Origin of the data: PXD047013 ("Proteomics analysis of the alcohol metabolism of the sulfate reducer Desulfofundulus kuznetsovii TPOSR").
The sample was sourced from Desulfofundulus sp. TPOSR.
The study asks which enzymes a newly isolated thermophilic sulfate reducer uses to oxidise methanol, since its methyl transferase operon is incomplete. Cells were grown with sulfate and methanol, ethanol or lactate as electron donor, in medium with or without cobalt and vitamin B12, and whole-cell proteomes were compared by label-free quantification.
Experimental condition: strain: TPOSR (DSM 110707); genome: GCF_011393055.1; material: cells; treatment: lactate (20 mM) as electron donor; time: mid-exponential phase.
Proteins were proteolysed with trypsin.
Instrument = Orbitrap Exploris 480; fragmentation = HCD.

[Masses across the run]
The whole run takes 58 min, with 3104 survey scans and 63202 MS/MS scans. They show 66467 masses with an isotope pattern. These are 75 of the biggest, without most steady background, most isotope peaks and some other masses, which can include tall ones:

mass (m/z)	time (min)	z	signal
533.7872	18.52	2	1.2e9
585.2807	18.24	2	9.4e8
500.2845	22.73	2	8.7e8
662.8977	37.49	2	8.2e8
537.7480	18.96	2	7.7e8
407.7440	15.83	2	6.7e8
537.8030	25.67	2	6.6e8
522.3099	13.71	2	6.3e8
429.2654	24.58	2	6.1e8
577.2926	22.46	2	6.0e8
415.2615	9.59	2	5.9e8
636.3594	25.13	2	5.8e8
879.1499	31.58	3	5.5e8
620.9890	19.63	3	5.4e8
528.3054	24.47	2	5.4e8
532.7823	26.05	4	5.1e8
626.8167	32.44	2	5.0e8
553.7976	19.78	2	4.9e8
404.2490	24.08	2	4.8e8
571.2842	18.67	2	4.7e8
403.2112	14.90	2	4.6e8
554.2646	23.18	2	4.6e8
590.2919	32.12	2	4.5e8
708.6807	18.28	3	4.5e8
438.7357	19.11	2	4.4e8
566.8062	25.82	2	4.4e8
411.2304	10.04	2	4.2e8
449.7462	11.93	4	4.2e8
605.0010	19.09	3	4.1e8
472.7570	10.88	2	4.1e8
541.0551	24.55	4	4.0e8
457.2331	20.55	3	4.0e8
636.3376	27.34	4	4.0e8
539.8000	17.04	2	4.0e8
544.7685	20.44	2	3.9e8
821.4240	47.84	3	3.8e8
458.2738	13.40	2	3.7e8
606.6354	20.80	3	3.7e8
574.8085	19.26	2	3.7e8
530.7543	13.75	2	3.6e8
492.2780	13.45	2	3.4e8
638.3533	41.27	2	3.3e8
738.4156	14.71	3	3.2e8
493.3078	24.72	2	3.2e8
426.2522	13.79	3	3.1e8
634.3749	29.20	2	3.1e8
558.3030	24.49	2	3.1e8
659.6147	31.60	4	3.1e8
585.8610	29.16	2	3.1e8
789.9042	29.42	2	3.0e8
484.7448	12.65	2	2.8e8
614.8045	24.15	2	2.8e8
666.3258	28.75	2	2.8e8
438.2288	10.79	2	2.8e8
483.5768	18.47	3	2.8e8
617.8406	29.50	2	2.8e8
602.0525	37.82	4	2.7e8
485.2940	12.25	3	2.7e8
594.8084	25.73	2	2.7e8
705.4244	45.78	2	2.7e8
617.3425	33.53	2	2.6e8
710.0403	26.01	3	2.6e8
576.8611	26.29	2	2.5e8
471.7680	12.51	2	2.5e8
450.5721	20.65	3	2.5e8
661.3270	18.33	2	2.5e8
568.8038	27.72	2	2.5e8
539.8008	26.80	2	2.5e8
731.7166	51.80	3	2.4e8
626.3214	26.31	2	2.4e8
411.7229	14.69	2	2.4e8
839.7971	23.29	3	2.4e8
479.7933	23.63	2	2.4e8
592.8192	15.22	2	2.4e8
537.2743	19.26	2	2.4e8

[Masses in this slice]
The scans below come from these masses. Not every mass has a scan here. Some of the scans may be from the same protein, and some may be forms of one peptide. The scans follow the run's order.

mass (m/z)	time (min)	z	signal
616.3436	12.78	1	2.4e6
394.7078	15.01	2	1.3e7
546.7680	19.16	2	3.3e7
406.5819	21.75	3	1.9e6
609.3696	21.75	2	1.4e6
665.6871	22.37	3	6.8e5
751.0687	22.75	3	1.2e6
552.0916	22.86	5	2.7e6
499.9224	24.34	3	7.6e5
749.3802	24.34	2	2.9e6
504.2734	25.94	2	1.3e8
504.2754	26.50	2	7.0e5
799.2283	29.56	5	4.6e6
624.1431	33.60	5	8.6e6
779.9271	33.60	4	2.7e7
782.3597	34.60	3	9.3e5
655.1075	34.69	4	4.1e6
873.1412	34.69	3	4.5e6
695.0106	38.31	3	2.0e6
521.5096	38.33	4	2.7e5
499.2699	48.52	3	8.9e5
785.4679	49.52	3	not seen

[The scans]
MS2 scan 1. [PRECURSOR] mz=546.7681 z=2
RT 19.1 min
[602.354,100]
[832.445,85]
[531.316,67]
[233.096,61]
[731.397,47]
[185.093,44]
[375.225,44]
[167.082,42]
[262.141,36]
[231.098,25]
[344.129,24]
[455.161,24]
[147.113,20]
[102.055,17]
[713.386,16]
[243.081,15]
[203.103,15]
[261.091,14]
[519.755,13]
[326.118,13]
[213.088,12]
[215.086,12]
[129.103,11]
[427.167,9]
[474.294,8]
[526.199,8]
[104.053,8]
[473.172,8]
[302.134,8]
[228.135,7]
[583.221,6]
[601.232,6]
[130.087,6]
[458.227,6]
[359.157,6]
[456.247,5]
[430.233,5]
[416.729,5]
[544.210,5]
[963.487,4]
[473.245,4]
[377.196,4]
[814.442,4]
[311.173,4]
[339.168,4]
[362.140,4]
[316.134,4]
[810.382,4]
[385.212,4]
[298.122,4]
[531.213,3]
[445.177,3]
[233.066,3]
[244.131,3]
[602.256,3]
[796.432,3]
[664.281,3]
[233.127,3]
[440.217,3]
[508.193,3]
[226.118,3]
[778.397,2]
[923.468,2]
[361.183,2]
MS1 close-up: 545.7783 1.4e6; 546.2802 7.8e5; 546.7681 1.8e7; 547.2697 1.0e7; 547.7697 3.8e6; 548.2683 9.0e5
Fragment ions: 147.113: y1, 262.141: y2, 375.225: y3, 474.294: y4, 531.316: y5, 602.354: y6, 731.397: y7, 832.445: y8, 416.729: y8^2+, 963.487: y9, 261.091: b2, 362.140: b3, 129.103: y1-H2O, 130.087: y1-NH3, 244.131: y2-H2O, 713.386: y7-H2O, 473.245: y9-H2O^2+, 243.081: b2-H2O, 344.129: b3-H2O, 473.172: b4-H2O, 544.210: b5-H2O, 601.232: b6-H2O, 102.055: a1, 233.096: a2, 203.103: int TE-CO, 213.088: int TE-H2O, 228.135: int AGV, 231.098: int TE, 302.134: int TEA, 359.157: int TEAG, 385.212: int GVLD, 104.053: immonium M
ID: EMTEAGVLDK
Reliability: very strong, 99%

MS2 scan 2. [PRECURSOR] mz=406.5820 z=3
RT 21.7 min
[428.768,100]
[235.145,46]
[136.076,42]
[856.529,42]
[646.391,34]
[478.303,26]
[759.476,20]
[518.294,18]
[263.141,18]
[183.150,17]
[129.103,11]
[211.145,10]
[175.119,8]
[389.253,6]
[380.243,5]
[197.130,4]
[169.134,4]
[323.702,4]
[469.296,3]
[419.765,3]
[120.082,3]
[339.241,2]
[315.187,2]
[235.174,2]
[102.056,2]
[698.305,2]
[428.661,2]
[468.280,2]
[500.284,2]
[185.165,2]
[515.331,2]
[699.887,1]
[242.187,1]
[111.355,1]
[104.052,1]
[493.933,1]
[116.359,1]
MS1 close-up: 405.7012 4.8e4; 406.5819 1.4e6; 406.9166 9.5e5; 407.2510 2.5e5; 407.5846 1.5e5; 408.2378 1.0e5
Fragment ions: 175.119: y1, 389.253: y3, 518.294: y4, 646.391: y5, 323.702: y5^2+, 759.476: y6, 380.243: y6^2+, 856.529: y7, 428.768: y7^2+, 478.303: y8^2+, 263.141: b2, 500.284: y4-H2O, 315.187: y5-NH3^2+, 419.765: y7-H2O^2+, 469.296: y8-H2O^2+, 235.145: a2, 169.134: int VP-CO, 183.150: int PL-CO, 197.130: int VP, 211.145: int PL, 242.187: int LK, 339.241: int PLK, 102.056: immonium E, 136.076: immonium Y
ID: VYVPLKETIR
Reliability: very strong, 99%

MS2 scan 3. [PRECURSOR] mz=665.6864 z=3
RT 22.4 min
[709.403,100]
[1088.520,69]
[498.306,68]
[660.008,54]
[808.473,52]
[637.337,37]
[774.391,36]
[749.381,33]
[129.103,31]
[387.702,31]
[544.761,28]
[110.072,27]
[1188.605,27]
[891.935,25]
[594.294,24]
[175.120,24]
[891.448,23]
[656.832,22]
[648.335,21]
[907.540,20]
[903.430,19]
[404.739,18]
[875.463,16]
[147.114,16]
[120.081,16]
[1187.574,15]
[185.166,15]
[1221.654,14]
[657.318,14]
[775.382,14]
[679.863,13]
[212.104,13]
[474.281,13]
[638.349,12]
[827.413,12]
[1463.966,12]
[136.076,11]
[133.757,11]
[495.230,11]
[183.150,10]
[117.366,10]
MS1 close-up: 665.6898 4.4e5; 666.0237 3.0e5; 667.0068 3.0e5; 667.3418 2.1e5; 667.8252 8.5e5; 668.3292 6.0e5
Fragment ions: 175.120: y1, 637.337: y5, 774.391: y6, 387.702: y6^2+, 903.430: y7, 1088.520: y9, 544.761: y9^2+, 1187.574: y10, 594.294: y10^2+, 749.381: y13^2+, 498.306: b4, 709.403: b6, 808.473: b7, 404.739: b7^2+, 907.540: b8, 1221.654: b11, 679.863: b12^2+, 875.463: b15^2+, 660.008: precursor-NH3^3+, 212.104: int PN, 110.072: immonium H, 136.076: immonium Y
ID: RILDPNVVGQEHYEVAR
Reliability: very strong, 99%

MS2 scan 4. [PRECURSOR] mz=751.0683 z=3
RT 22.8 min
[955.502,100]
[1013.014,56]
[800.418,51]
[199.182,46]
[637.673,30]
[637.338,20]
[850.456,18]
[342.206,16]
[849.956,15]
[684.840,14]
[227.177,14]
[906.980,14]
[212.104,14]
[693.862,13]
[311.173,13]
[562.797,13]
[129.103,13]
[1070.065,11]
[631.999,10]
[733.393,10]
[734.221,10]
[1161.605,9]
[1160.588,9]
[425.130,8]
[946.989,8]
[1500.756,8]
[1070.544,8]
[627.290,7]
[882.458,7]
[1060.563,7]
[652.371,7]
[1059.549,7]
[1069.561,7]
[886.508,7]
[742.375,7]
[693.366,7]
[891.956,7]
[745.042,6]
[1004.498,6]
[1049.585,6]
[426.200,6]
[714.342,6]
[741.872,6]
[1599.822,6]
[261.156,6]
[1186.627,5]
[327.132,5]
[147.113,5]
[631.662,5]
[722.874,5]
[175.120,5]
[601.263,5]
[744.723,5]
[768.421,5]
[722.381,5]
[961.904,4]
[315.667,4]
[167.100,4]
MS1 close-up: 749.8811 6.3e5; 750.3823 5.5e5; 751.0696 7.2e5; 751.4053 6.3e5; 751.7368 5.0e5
Fragment ions: 147.113: y1, 886.508: y8, 1049.585: y9, 1186.627: y10, 722.381: y12^2+, 1500.756: y13, 1599.822: y14, 800.418: y14^2+, 849.956: y15^2+, 906.980: y16^2+, 955.502: y17^2+, 637.338: y17^3+, 1013.014: y18^2+, 1069.561: y19^2+, 227.177: b2, 342.206: b3, 652.371: b6, 129.103: y1-H2O, 741.872: y13-H2O^2+, 742.375: y13-NH3^2+, 946.989: y17-NH3^2+, 1004.498: y18-NH3^2+, 1060.563: y19-H2O^2+, 199.182: a2, 212.104: int PN, 311.173: int PNV, 327.132: int DPN, 426.200: int DPNV, 637.673: y17^3+ iso1, 850.456: y15^2+ iso1, 1070.065: y19^2+ iso1
ID: ILDPNVVGQEHYEVARGVQK
Reliability: very strong, 99%

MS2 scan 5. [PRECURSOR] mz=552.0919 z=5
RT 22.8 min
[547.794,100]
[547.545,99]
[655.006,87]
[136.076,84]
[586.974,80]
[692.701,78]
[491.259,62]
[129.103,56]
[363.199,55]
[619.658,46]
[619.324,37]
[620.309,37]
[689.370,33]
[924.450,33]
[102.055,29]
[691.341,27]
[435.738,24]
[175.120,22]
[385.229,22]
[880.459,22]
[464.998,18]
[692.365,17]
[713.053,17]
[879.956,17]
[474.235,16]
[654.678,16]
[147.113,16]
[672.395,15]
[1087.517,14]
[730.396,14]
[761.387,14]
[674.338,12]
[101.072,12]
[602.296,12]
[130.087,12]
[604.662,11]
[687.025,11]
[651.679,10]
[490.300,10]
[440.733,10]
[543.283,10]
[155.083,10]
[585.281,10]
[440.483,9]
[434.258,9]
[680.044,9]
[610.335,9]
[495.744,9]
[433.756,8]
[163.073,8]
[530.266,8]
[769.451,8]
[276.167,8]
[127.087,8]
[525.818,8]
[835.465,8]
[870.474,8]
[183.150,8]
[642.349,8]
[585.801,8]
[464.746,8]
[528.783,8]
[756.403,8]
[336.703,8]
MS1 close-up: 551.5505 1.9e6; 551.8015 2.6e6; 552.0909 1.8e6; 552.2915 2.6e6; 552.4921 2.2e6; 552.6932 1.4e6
Fragment ions: 175.120: y1, 276.167: y2, 363.199: y3, 491.259: y4, 620.309: y5, 691.341: y6, 730.396: y13^2+, 835.465: y15^2+, 761.387: b7, 924.450: b8, 1087.517: b9, 879.956: b15^2+, 586.974: b15^3+, 619.324: b16^3+, 651.679: b17^3+, 689.370: b18^3+, 713.053: b19^3+, 474.235: y4-NH3, 602.296: y5-H2O, 672.395: int PIHRPA, 101.072: immonium Q, 102.055: immonium E, 136.076: immonium Y, 619.658: b16^3+ iso1, 880.459: b15^2+ iso1
ID: GP[Oxidation]IKSDFYYPIHRPAPPLAEQSTR
Reliability: weak, 50%
Lower-ranked matches: something else (weak, 50%)

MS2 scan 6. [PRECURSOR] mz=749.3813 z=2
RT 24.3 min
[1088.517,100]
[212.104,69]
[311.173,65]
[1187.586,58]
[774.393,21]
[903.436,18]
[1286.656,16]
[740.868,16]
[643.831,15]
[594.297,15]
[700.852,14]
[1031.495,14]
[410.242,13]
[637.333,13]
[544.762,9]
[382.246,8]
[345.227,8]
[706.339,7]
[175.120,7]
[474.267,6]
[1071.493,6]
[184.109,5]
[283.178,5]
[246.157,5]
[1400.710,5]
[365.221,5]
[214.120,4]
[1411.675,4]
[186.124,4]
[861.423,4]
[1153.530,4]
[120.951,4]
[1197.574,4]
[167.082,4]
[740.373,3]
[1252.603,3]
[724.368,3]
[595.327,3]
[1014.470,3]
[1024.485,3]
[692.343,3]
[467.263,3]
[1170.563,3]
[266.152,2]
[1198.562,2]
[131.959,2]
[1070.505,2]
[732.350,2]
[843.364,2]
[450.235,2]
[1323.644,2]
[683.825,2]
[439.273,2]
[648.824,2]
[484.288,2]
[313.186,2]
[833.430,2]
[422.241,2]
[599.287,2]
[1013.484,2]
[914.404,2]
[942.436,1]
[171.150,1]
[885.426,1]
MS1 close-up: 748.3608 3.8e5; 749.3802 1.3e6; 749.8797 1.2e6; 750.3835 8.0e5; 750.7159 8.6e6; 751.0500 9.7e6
Compared with scan 3, the neutral mass is about 497.29 Da lighter. Shared peaks include that scan's y1, y5, y6, y7, y9, y9^2+, y10 and y10^2+. Moved by the same mass: scan 3's b8 to 410.242 (b4 here), b11 to 724.368 (b7 here).
Fragment ions: 175.120: y1, 246.157: y2, 345.227: y3, 474.267: y4, 637.333: y5, 774.393: y6, 903.436: y7, 1031.495: y8, 1088.517: y9, 544.762: y9^2+, 1187.586: y10, 594.297: y10^2+, 1286.656: y11, 643.831: y11^2+, 1400.710: y12, 700.852: y12^2+, 212.104: b2, 311.173: b3, 410.242: b4, 467.263: b5, 595.327: b6, 724.368: b7, 861.423: b8, 1024.485: b9, 1153.530: b10, 1252.603: b11, 1323.644: b12, 885.426: y7-H2O, 1013.484: y8-H2O, 1014.470: y8-NH3, 1070.505: y9-H2O, 1071.493: y9-NH3, 1170.563: y10-NH3, 692.343: y12-NH3^2+, 450.235: b5-NH3, 184.109: a2, 283.178: a3, 382.246: a4, 833.430: a8, 740.373: precursor-H2O^2+, 740.868: precursor-NH3^2+, 186.124: int NV-CO, 214.120: int NV, 313.186: int NVV
ID: PNVVGQEHYEVAR
Reliability: very strong, 99%

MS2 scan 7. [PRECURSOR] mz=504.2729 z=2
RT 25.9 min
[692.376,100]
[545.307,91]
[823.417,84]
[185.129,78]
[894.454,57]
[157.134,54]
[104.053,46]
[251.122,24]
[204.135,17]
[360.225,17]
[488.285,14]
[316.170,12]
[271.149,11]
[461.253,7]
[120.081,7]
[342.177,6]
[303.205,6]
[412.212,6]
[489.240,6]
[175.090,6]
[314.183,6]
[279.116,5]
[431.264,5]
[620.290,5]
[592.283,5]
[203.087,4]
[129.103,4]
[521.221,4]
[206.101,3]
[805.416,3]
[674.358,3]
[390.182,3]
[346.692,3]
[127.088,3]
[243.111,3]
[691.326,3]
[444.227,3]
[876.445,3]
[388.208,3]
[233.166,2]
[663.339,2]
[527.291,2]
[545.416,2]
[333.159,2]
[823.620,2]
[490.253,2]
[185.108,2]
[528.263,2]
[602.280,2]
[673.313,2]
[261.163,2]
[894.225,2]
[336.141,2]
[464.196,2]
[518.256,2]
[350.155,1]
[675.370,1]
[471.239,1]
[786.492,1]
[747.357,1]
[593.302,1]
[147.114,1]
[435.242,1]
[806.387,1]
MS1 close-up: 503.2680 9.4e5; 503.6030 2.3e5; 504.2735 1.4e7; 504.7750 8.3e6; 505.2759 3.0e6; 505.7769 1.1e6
Fragment ions: 147.114: y1, 204.135: y2, 303.205: y3, 360.225: y4, 431.264: y5, 488.285: y6, 545.307: y7, 692.376: y8, 346.692: y8^2+, 823.417: y9, 412.212: y9^2+, 894.454: y10, 185.129: b2, 316.170: b3, 129.103: y1-H2O, 806.387: y9-NH3, 157.134: a2, 175.090: int AM-CO, 203.087: int AM, 243.111: int GGAG, 251.122: int MF-CO, 279.116: int MF, 333.159: int FGGA, 336.141: int MFG, 350.155: int AMF, 104.053: immonium M, 120.081: immonium F
ID: IAMFGGAGVGK
Reliability: very strong, 99%

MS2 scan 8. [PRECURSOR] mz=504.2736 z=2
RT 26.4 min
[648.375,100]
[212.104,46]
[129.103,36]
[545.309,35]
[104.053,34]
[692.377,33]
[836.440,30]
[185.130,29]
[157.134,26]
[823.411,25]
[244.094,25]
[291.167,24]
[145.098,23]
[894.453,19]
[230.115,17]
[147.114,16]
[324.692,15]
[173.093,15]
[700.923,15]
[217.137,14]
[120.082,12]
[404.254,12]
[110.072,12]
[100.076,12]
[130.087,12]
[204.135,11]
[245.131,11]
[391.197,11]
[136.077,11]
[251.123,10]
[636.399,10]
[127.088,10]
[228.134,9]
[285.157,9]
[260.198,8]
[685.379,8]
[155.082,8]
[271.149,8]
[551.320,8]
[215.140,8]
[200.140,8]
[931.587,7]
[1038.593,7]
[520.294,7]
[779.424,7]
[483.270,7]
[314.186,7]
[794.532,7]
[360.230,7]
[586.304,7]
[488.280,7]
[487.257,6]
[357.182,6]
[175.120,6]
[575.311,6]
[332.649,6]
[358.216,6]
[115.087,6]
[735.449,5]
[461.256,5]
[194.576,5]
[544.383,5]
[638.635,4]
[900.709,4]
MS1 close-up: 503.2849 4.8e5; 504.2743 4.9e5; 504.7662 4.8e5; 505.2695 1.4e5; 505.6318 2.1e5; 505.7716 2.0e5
Same precursor as scan 7. The peaks in common include that scan's y1, y2, y4, y6, y7, y8, y9 and y10.
Fragment ions: 147.114: y1, 204.135: y2, 360.230: y4, 488.280: y6, 545.309: y7, 692.377: y8, 823.411: y9, 894.453: y10, 185.130: b2, 129.103: y1-H2O, 130.087: y1-NH3, 157.134: a2, 228.134: int AGV, 285.157: int GAGV, 104.053: immonium M, 120.082: immonium F
ID: IAMFGGAGVGK
Reliability: very strong, 99%
Another precursor seems to contribute: ATGMPFISGK (2+, m/z 504.77): 173.093: b2, 230.115: b3, 291.167: y3, 404.254: y4, 551.320: y5, 648.375: y6, 836.440: y8

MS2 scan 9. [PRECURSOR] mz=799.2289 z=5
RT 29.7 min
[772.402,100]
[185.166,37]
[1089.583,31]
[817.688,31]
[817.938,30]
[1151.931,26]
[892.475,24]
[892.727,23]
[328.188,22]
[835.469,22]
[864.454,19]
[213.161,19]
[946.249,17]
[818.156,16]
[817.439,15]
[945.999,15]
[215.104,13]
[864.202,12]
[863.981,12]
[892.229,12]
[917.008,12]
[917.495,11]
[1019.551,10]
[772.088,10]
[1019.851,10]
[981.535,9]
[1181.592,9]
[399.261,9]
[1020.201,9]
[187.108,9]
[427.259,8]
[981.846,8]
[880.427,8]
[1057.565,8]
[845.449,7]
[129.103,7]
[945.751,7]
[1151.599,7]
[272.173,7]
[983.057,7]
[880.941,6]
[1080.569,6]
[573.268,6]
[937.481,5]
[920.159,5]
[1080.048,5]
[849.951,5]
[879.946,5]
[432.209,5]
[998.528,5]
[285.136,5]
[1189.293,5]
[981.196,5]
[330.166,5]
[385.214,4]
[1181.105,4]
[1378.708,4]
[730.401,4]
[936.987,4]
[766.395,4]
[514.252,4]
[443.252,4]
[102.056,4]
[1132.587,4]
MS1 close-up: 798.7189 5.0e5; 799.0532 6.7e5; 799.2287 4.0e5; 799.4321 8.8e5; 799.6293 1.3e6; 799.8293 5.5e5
Fragment ions: nothing assigned
ID: unidentified

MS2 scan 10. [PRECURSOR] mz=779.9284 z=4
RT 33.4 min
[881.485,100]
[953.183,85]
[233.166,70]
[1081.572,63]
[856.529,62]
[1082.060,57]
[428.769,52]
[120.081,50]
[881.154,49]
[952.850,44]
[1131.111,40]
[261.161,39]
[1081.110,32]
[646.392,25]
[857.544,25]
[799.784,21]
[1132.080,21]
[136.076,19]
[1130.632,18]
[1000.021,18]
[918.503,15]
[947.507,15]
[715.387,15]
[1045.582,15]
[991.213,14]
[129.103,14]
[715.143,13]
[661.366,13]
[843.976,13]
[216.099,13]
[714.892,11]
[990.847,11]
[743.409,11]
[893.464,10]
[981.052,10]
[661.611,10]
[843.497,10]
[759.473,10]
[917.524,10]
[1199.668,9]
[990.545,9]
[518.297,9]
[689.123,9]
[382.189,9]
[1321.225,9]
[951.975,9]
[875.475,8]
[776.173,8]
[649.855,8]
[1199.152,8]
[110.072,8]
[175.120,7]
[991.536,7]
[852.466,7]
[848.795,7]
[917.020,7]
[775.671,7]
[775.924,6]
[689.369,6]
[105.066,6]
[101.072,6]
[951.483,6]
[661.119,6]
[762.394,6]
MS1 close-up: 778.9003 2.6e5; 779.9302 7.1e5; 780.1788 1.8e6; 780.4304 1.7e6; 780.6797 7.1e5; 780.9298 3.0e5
Against scan 2, the neutral mass is about 1898.96 Da heavier. Recurring here: that scan's y1, y4, y5, y6, y7 and y7^2+.
Fragment ions: 175.120: y1, 518.297: y4, 646.392: y5, 759.473: y6, 856.529: y7, 428.769: y7^2+, 843.497: y15^2+, 917.020: y16^2+, 981.052: y17^2+, 1045.582: y18^2+, 1081.110: y19^2+, 1130.632: y20^2+, 1199.152: y21^2+, 799.784: y21^3+, 848.795: y22^3+, 1321.225: y23^2+, 881.154: y23^3+, 952.850: y25^3+, 714.892: y25^4+, 990.545: y26^3+, 261.161: b2, 1000.021: b18^2+, 233.166: a2, 775.671: precursor-NH3^4+, 216.099: int SQ, 382.189: int PFH, 101.072: immonium Q, 110.072: immonium H, 120.081: immonium F, 136.076: immonium Y, 715.143: y25^4+ iso1, 775.924: precursor-NH3^4+ iso1, 776.173: precursor-NH3^4+ iso2, 881.485: y23^3+ iso1, 917.524: y16^2+ iso1, 953.183: y25^3+ iso1
ID: FLSQPFHVAEQFTGRPGVYVPLKETIR
Reliability: very strong, 99%

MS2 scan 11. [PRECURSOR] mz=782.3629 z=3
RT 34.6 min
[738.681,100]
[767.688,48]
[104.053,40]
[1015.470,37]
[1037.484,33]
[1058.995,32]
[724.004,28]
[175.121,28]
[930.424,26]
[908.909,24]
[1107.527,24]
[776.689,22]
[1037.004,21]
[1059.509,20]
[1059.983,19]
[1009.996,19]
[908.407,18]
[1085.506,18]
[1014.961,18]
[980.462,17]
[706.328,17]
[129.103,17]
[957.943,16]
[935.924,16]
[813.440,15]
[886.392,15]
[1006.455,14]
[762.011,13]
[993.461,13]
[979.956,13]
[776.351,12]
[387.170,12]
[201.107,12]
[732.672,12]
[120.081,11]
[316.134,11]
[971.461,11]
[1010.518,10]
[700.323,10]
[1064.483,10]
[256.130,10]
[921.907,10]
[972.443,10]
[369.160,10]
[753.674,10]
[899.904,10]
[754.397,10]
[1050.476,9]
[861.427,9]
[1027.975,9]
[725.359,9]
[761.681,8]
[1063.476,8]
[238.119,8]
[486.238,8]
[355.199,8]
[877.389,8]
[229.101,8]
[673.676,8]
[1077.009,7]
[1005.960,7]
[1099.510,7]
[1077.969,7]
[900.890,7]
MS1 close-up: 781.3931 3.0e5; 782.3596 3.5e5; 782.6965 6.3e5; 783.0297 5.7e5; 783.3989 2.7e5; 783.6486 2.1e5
Fragment ions: 175.121: y1, 861.427: y7, 930.424: y16^2+, 979.956: y17^2+, 1015.470: y18^2+, 1058.995: y19^2+, 1107.527: y20^2+, 738.681: y20^3+, 229.101: b2, 316.134: b3, 387.170: b4, 486.238: b5, 706.328: b7, 921.907: y16-NH3^2+, 971.461: y17-NH3^2+, 1006.455: y18-H2O^2+, 1050.476: y19-NH3^2+, 369.160: b4-H2O, 201.107: a2, 776.351: precursor-H2O^3+, 776.689: precursor-NH3^3+, 238.119: int PSA-H2O, 256.130: int PSA, 355.199: int PSAV, 104.053: immonium M, 980.462: y17^2+ iso1
ID: MPSAVGYQPTLATEMGQLQER plus a calcium ion in place of two protons (+37.947 Da), site not determined
Reliability: weak, 40%
Lower-ranked matches: something else (weak, 60%)

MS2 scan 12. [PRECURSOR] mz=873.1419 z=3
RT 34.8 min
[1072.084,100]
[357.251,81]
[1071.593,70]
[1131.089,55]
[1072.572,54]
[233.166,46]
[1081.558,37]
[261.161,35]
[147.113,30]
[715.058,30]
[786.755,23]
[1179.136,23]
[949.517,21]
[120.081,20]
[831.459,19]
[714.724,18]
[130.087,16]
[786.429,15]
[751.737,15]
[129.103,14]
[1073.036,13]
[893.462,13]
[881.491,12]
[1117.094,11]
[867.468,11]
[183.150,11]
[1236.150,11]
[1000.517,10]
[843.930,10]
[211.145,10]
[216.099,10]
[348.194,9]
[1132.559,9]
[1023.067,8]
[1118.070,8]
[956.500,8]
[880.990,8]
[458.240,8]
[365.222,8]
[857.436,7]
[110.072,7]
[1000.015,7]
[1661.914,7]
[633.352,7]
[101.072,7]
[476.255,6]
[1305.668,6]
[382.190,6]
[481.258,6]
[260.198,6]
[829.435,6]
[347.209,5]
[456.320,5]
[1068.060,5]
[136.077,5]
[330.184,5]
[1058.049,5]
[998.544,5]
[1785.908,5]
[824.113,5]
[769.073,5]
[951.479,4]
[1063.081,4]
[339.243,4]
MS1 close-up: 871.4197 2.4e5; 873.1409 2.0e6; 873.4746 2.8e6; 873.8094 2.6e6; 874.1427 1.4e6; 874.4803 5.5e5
Relative to scan 10, the neutral mass is about 499.28 Da lighter. The peaks in common include that scan's b2 and b18^2+. Shifted by that mass, divided by the ion's charge: scan 10's y5 to 147.113 (y1 here), y6 to 260.198 (y2 here), y7 to 357.251 (y3 here), y19^2+ to 831.459 (y15^2+ here), y20^2+ to 880.990 (y16^2+ here).
Fragment ions: 147.113: y1, 260.198: y2, 357.251: y3, 456.320: y4, 1661.914: y15, 831.459: y15^2+, 880.990: y16^2+, 949.517: y17^2+, 1023.067: y18^2+, 1071.593: y19^2+, 1179.136: y21^2+, 824.113: y22^3+, 261.161: b2, 348.194: b3, 476.255: b4, 857.436: b7, 956.500: b8, 1000.015: b18^2+, 1081.558: b19^2+, 1131.089: b20^2+, 1236.150: b22^2+, 129.103: y1-H2O, 130.087: y1-NH3, 339.243: y3-H2O, 1063.081: y19-NH3^2+, 330.184: b3-H2O, 458.240: b4-H2O, 1073.036: b19-NH3^2+, 233.166: a2, 829.435: a7, 867.468: precursor-NH3^3+, 183.150: int PL-CO, 211.145: int PL, 216.099: int SQ, 382.190: int PFH, 481.258: int PFHV, 101.072: immonium Q, 110.072: immonium H, 120.081: immonium F, 136.077: immonium Y, 881.491: y16^2+ iso1, 1000.517: b18^2+ iso1
ID: FLSQPFHVAEQFTGRPGVYVPLK
Reliability: very strong, 99%

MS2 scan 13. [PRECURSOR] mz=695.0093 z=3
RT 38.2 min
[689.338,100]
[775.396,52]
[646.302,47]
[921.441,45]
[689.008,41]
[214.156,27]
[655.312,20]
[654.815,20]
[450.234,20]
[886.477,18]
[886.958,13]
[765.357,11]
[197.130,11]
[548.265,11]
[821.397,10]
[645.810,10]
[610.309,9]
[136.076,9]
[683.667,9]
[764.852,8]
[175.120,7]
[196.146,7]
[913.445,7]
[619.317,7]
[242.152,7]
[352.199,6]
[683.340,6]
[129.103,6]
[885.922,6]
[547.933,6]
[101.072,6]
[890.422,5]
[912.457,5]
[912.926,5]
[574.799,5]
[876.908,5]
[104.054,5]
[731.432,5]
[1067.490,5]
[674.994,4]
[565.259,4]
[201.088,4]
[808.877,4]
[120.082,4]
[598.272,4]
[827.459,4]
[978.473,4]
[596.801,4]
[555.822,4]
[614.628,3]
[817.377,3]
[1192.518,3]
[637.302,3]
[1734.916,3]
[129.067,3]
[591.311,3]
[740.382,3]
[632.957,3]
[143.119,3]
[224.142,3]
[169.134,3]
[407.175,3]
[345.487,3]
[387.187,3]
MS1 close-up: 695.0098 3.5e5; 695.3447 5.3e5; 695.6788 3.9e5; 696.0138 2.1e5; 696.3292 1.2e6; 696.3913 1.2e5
Fragment ions: 175.120: y1, 450.234: y4, 565.259: y5, 775.396: y7, 598.272: y11^2+, 764.852: y14^2+, 821.397: y15^2+, 885.922: y16^2+, 921.441: y17^2+, 614.628: y17^3+, 242.152: b2, 876.908: y16-H2O^2+, 912.926: y17-NH3^2+, 224.142: b2-H2O, 101.072: a1, 214.156: a2, 689.008: precursor-H2O^3+, 689.338: precursor-NH3^3+, 201.088: int AE, 136.076: immonium Y, 765.357: y14^2+ iso1
ID: QIAELGIYPAVDPLDSTSR plus a calcium ion in place of two protons (+37.947 Da), site not determined
Reliability: strong, 90%

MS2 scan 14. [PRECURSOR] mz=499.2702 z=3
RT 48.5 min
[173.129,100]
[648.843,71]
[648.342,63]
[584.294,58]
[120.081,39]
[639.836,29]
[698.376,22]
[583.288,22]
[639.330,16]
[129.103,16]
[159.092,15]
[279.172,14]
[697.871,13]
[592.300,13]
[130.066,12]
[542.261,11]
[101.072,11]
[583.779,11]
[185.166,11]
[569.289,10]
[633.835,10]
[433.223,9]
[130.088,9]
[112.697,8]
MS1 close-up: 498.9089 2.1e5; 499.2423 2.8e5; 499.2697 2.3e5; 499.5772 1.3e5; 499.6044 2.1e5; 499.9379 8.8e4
Fragment ions: 542.261: y9^2+, 648.342: y11^2+, 697.871: y12^2+, 129.103: y1-H2O, 130.088: y1-NH3, 583.288: y10-NH3^2+, 639.330: y11-H2O^2+, 639.836: y11-NH3^2+, 173.129: a2, 648.843: y11^2+ iso1, 698.376: y12^2+ iso1
ID: TVIVMELINNIAK with a calcium ion in place of two protons (+37.947 Da); the site is not settled
Reliability: very weak, 25%
Lower-ranked matches: something else (moderate, 75%)

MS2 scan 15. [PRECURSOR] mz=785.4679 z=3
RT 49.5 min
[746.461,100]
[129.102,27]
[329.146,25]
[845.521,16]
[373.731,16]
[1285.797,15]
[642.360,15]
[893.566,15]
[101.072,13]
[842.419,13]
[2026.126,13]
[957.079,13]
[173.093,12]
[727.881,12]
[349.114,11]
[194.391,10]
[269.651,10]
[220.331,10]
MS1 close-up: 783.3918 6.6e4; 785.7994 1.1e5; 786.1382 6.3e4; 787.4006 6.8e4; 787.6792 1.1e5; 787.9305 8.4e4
Fragment ions: 746.461: y7, 373.731: y7^2+, 845.521: y8, 1285.797: y12, 957.079: y18^2+, 329.146: b3, 842.419: b8, 129.102: y1-H2O, 173.093: a2, 101.072: immonium Q
ID: AEQLETGLKVVDLLVPFLKGGK
Reliability: strong, 90%

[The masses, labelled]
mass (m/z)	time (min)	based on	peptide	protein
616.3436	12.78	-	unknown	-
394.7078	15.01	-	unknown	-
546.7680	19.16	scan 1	EMTEAGVLDK	atpD
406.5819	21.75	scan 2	VYVPLKETIR	atpD
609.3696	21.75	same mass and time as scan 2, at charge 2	VYVPLKETIR	atpD
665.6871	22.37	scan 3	RILDPNVVGQEHYEVAR	atpD
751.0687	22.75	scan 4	ILDPNVVGQEHYEVARGVQK	atpD
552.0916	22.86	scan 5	GP[Oxidation]IKSDFYYPIHRPAPPLAEQSTR (uncertain)	atpD, if the peptide is right
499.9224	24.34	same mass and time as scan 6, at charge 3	PNVVGQEHYEVAR	atpD
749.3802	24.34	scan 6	PNVVGQEHYEVAR	atpD
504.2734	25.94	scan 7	IAMFGGAGVGK	atpD
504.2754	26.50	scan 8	IAMFGGAGVGK	atpD
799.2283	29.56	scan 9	unknown	-
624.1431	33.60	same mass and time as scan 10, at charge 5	FLSQPFHVAEQFTGRPGVYVPLKETIR	atpD
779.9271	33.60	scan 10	FLSQPFHVAEQFTGRPGVYVPLKETIR	atpD
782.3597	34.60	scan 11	MPSAVGYQPTLATEMGQLQER, carrying a calcium ion in place of two protons (+37.947 Da) at an undetermined site (only a guess)	atpD, if the peptide is right
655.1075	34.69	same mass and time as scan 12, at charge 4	FLSQPFHVAEQFTGRPGVYVPLK	atpD
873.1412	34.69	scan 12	FLSQPFHVAEQFTGRPGVYVPLK	atpD
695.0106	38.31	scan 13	QIAELGIYPAVDPLDSTSR and a calcium ion in place of two protons (+37.947 Da), position not fixed by the fragments	atpD
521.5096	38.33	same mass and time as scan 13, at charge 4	QIAELGIYPAVDPLDSTSR and a calcium ion in place of two protons (+37.947 Da), position not fixed by the fragments	atpD
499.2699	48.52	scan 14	TVIVMELINNIAK plus a calcium ion in place of two protons (+37.947 Da), site not determined (only a guess)	atpD, if the peptide is right
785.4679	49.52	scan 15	AEQLETGLKVVDLLVPFLKGGK	atpD

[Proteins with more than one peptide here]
- Scans 1, 2, 3, 4, 6, 7, 8, 10, 12, 13 and 15: 10 peptides of ATP synthase subunit beta (atpD, A0A1M6HP77, Desulfofundulus thermosubterraneus). These scans cover residues 125-157, 194-203, 327-365 and 402-428 of its 467 residues. Scans 5, 11 and 14 may belong here too.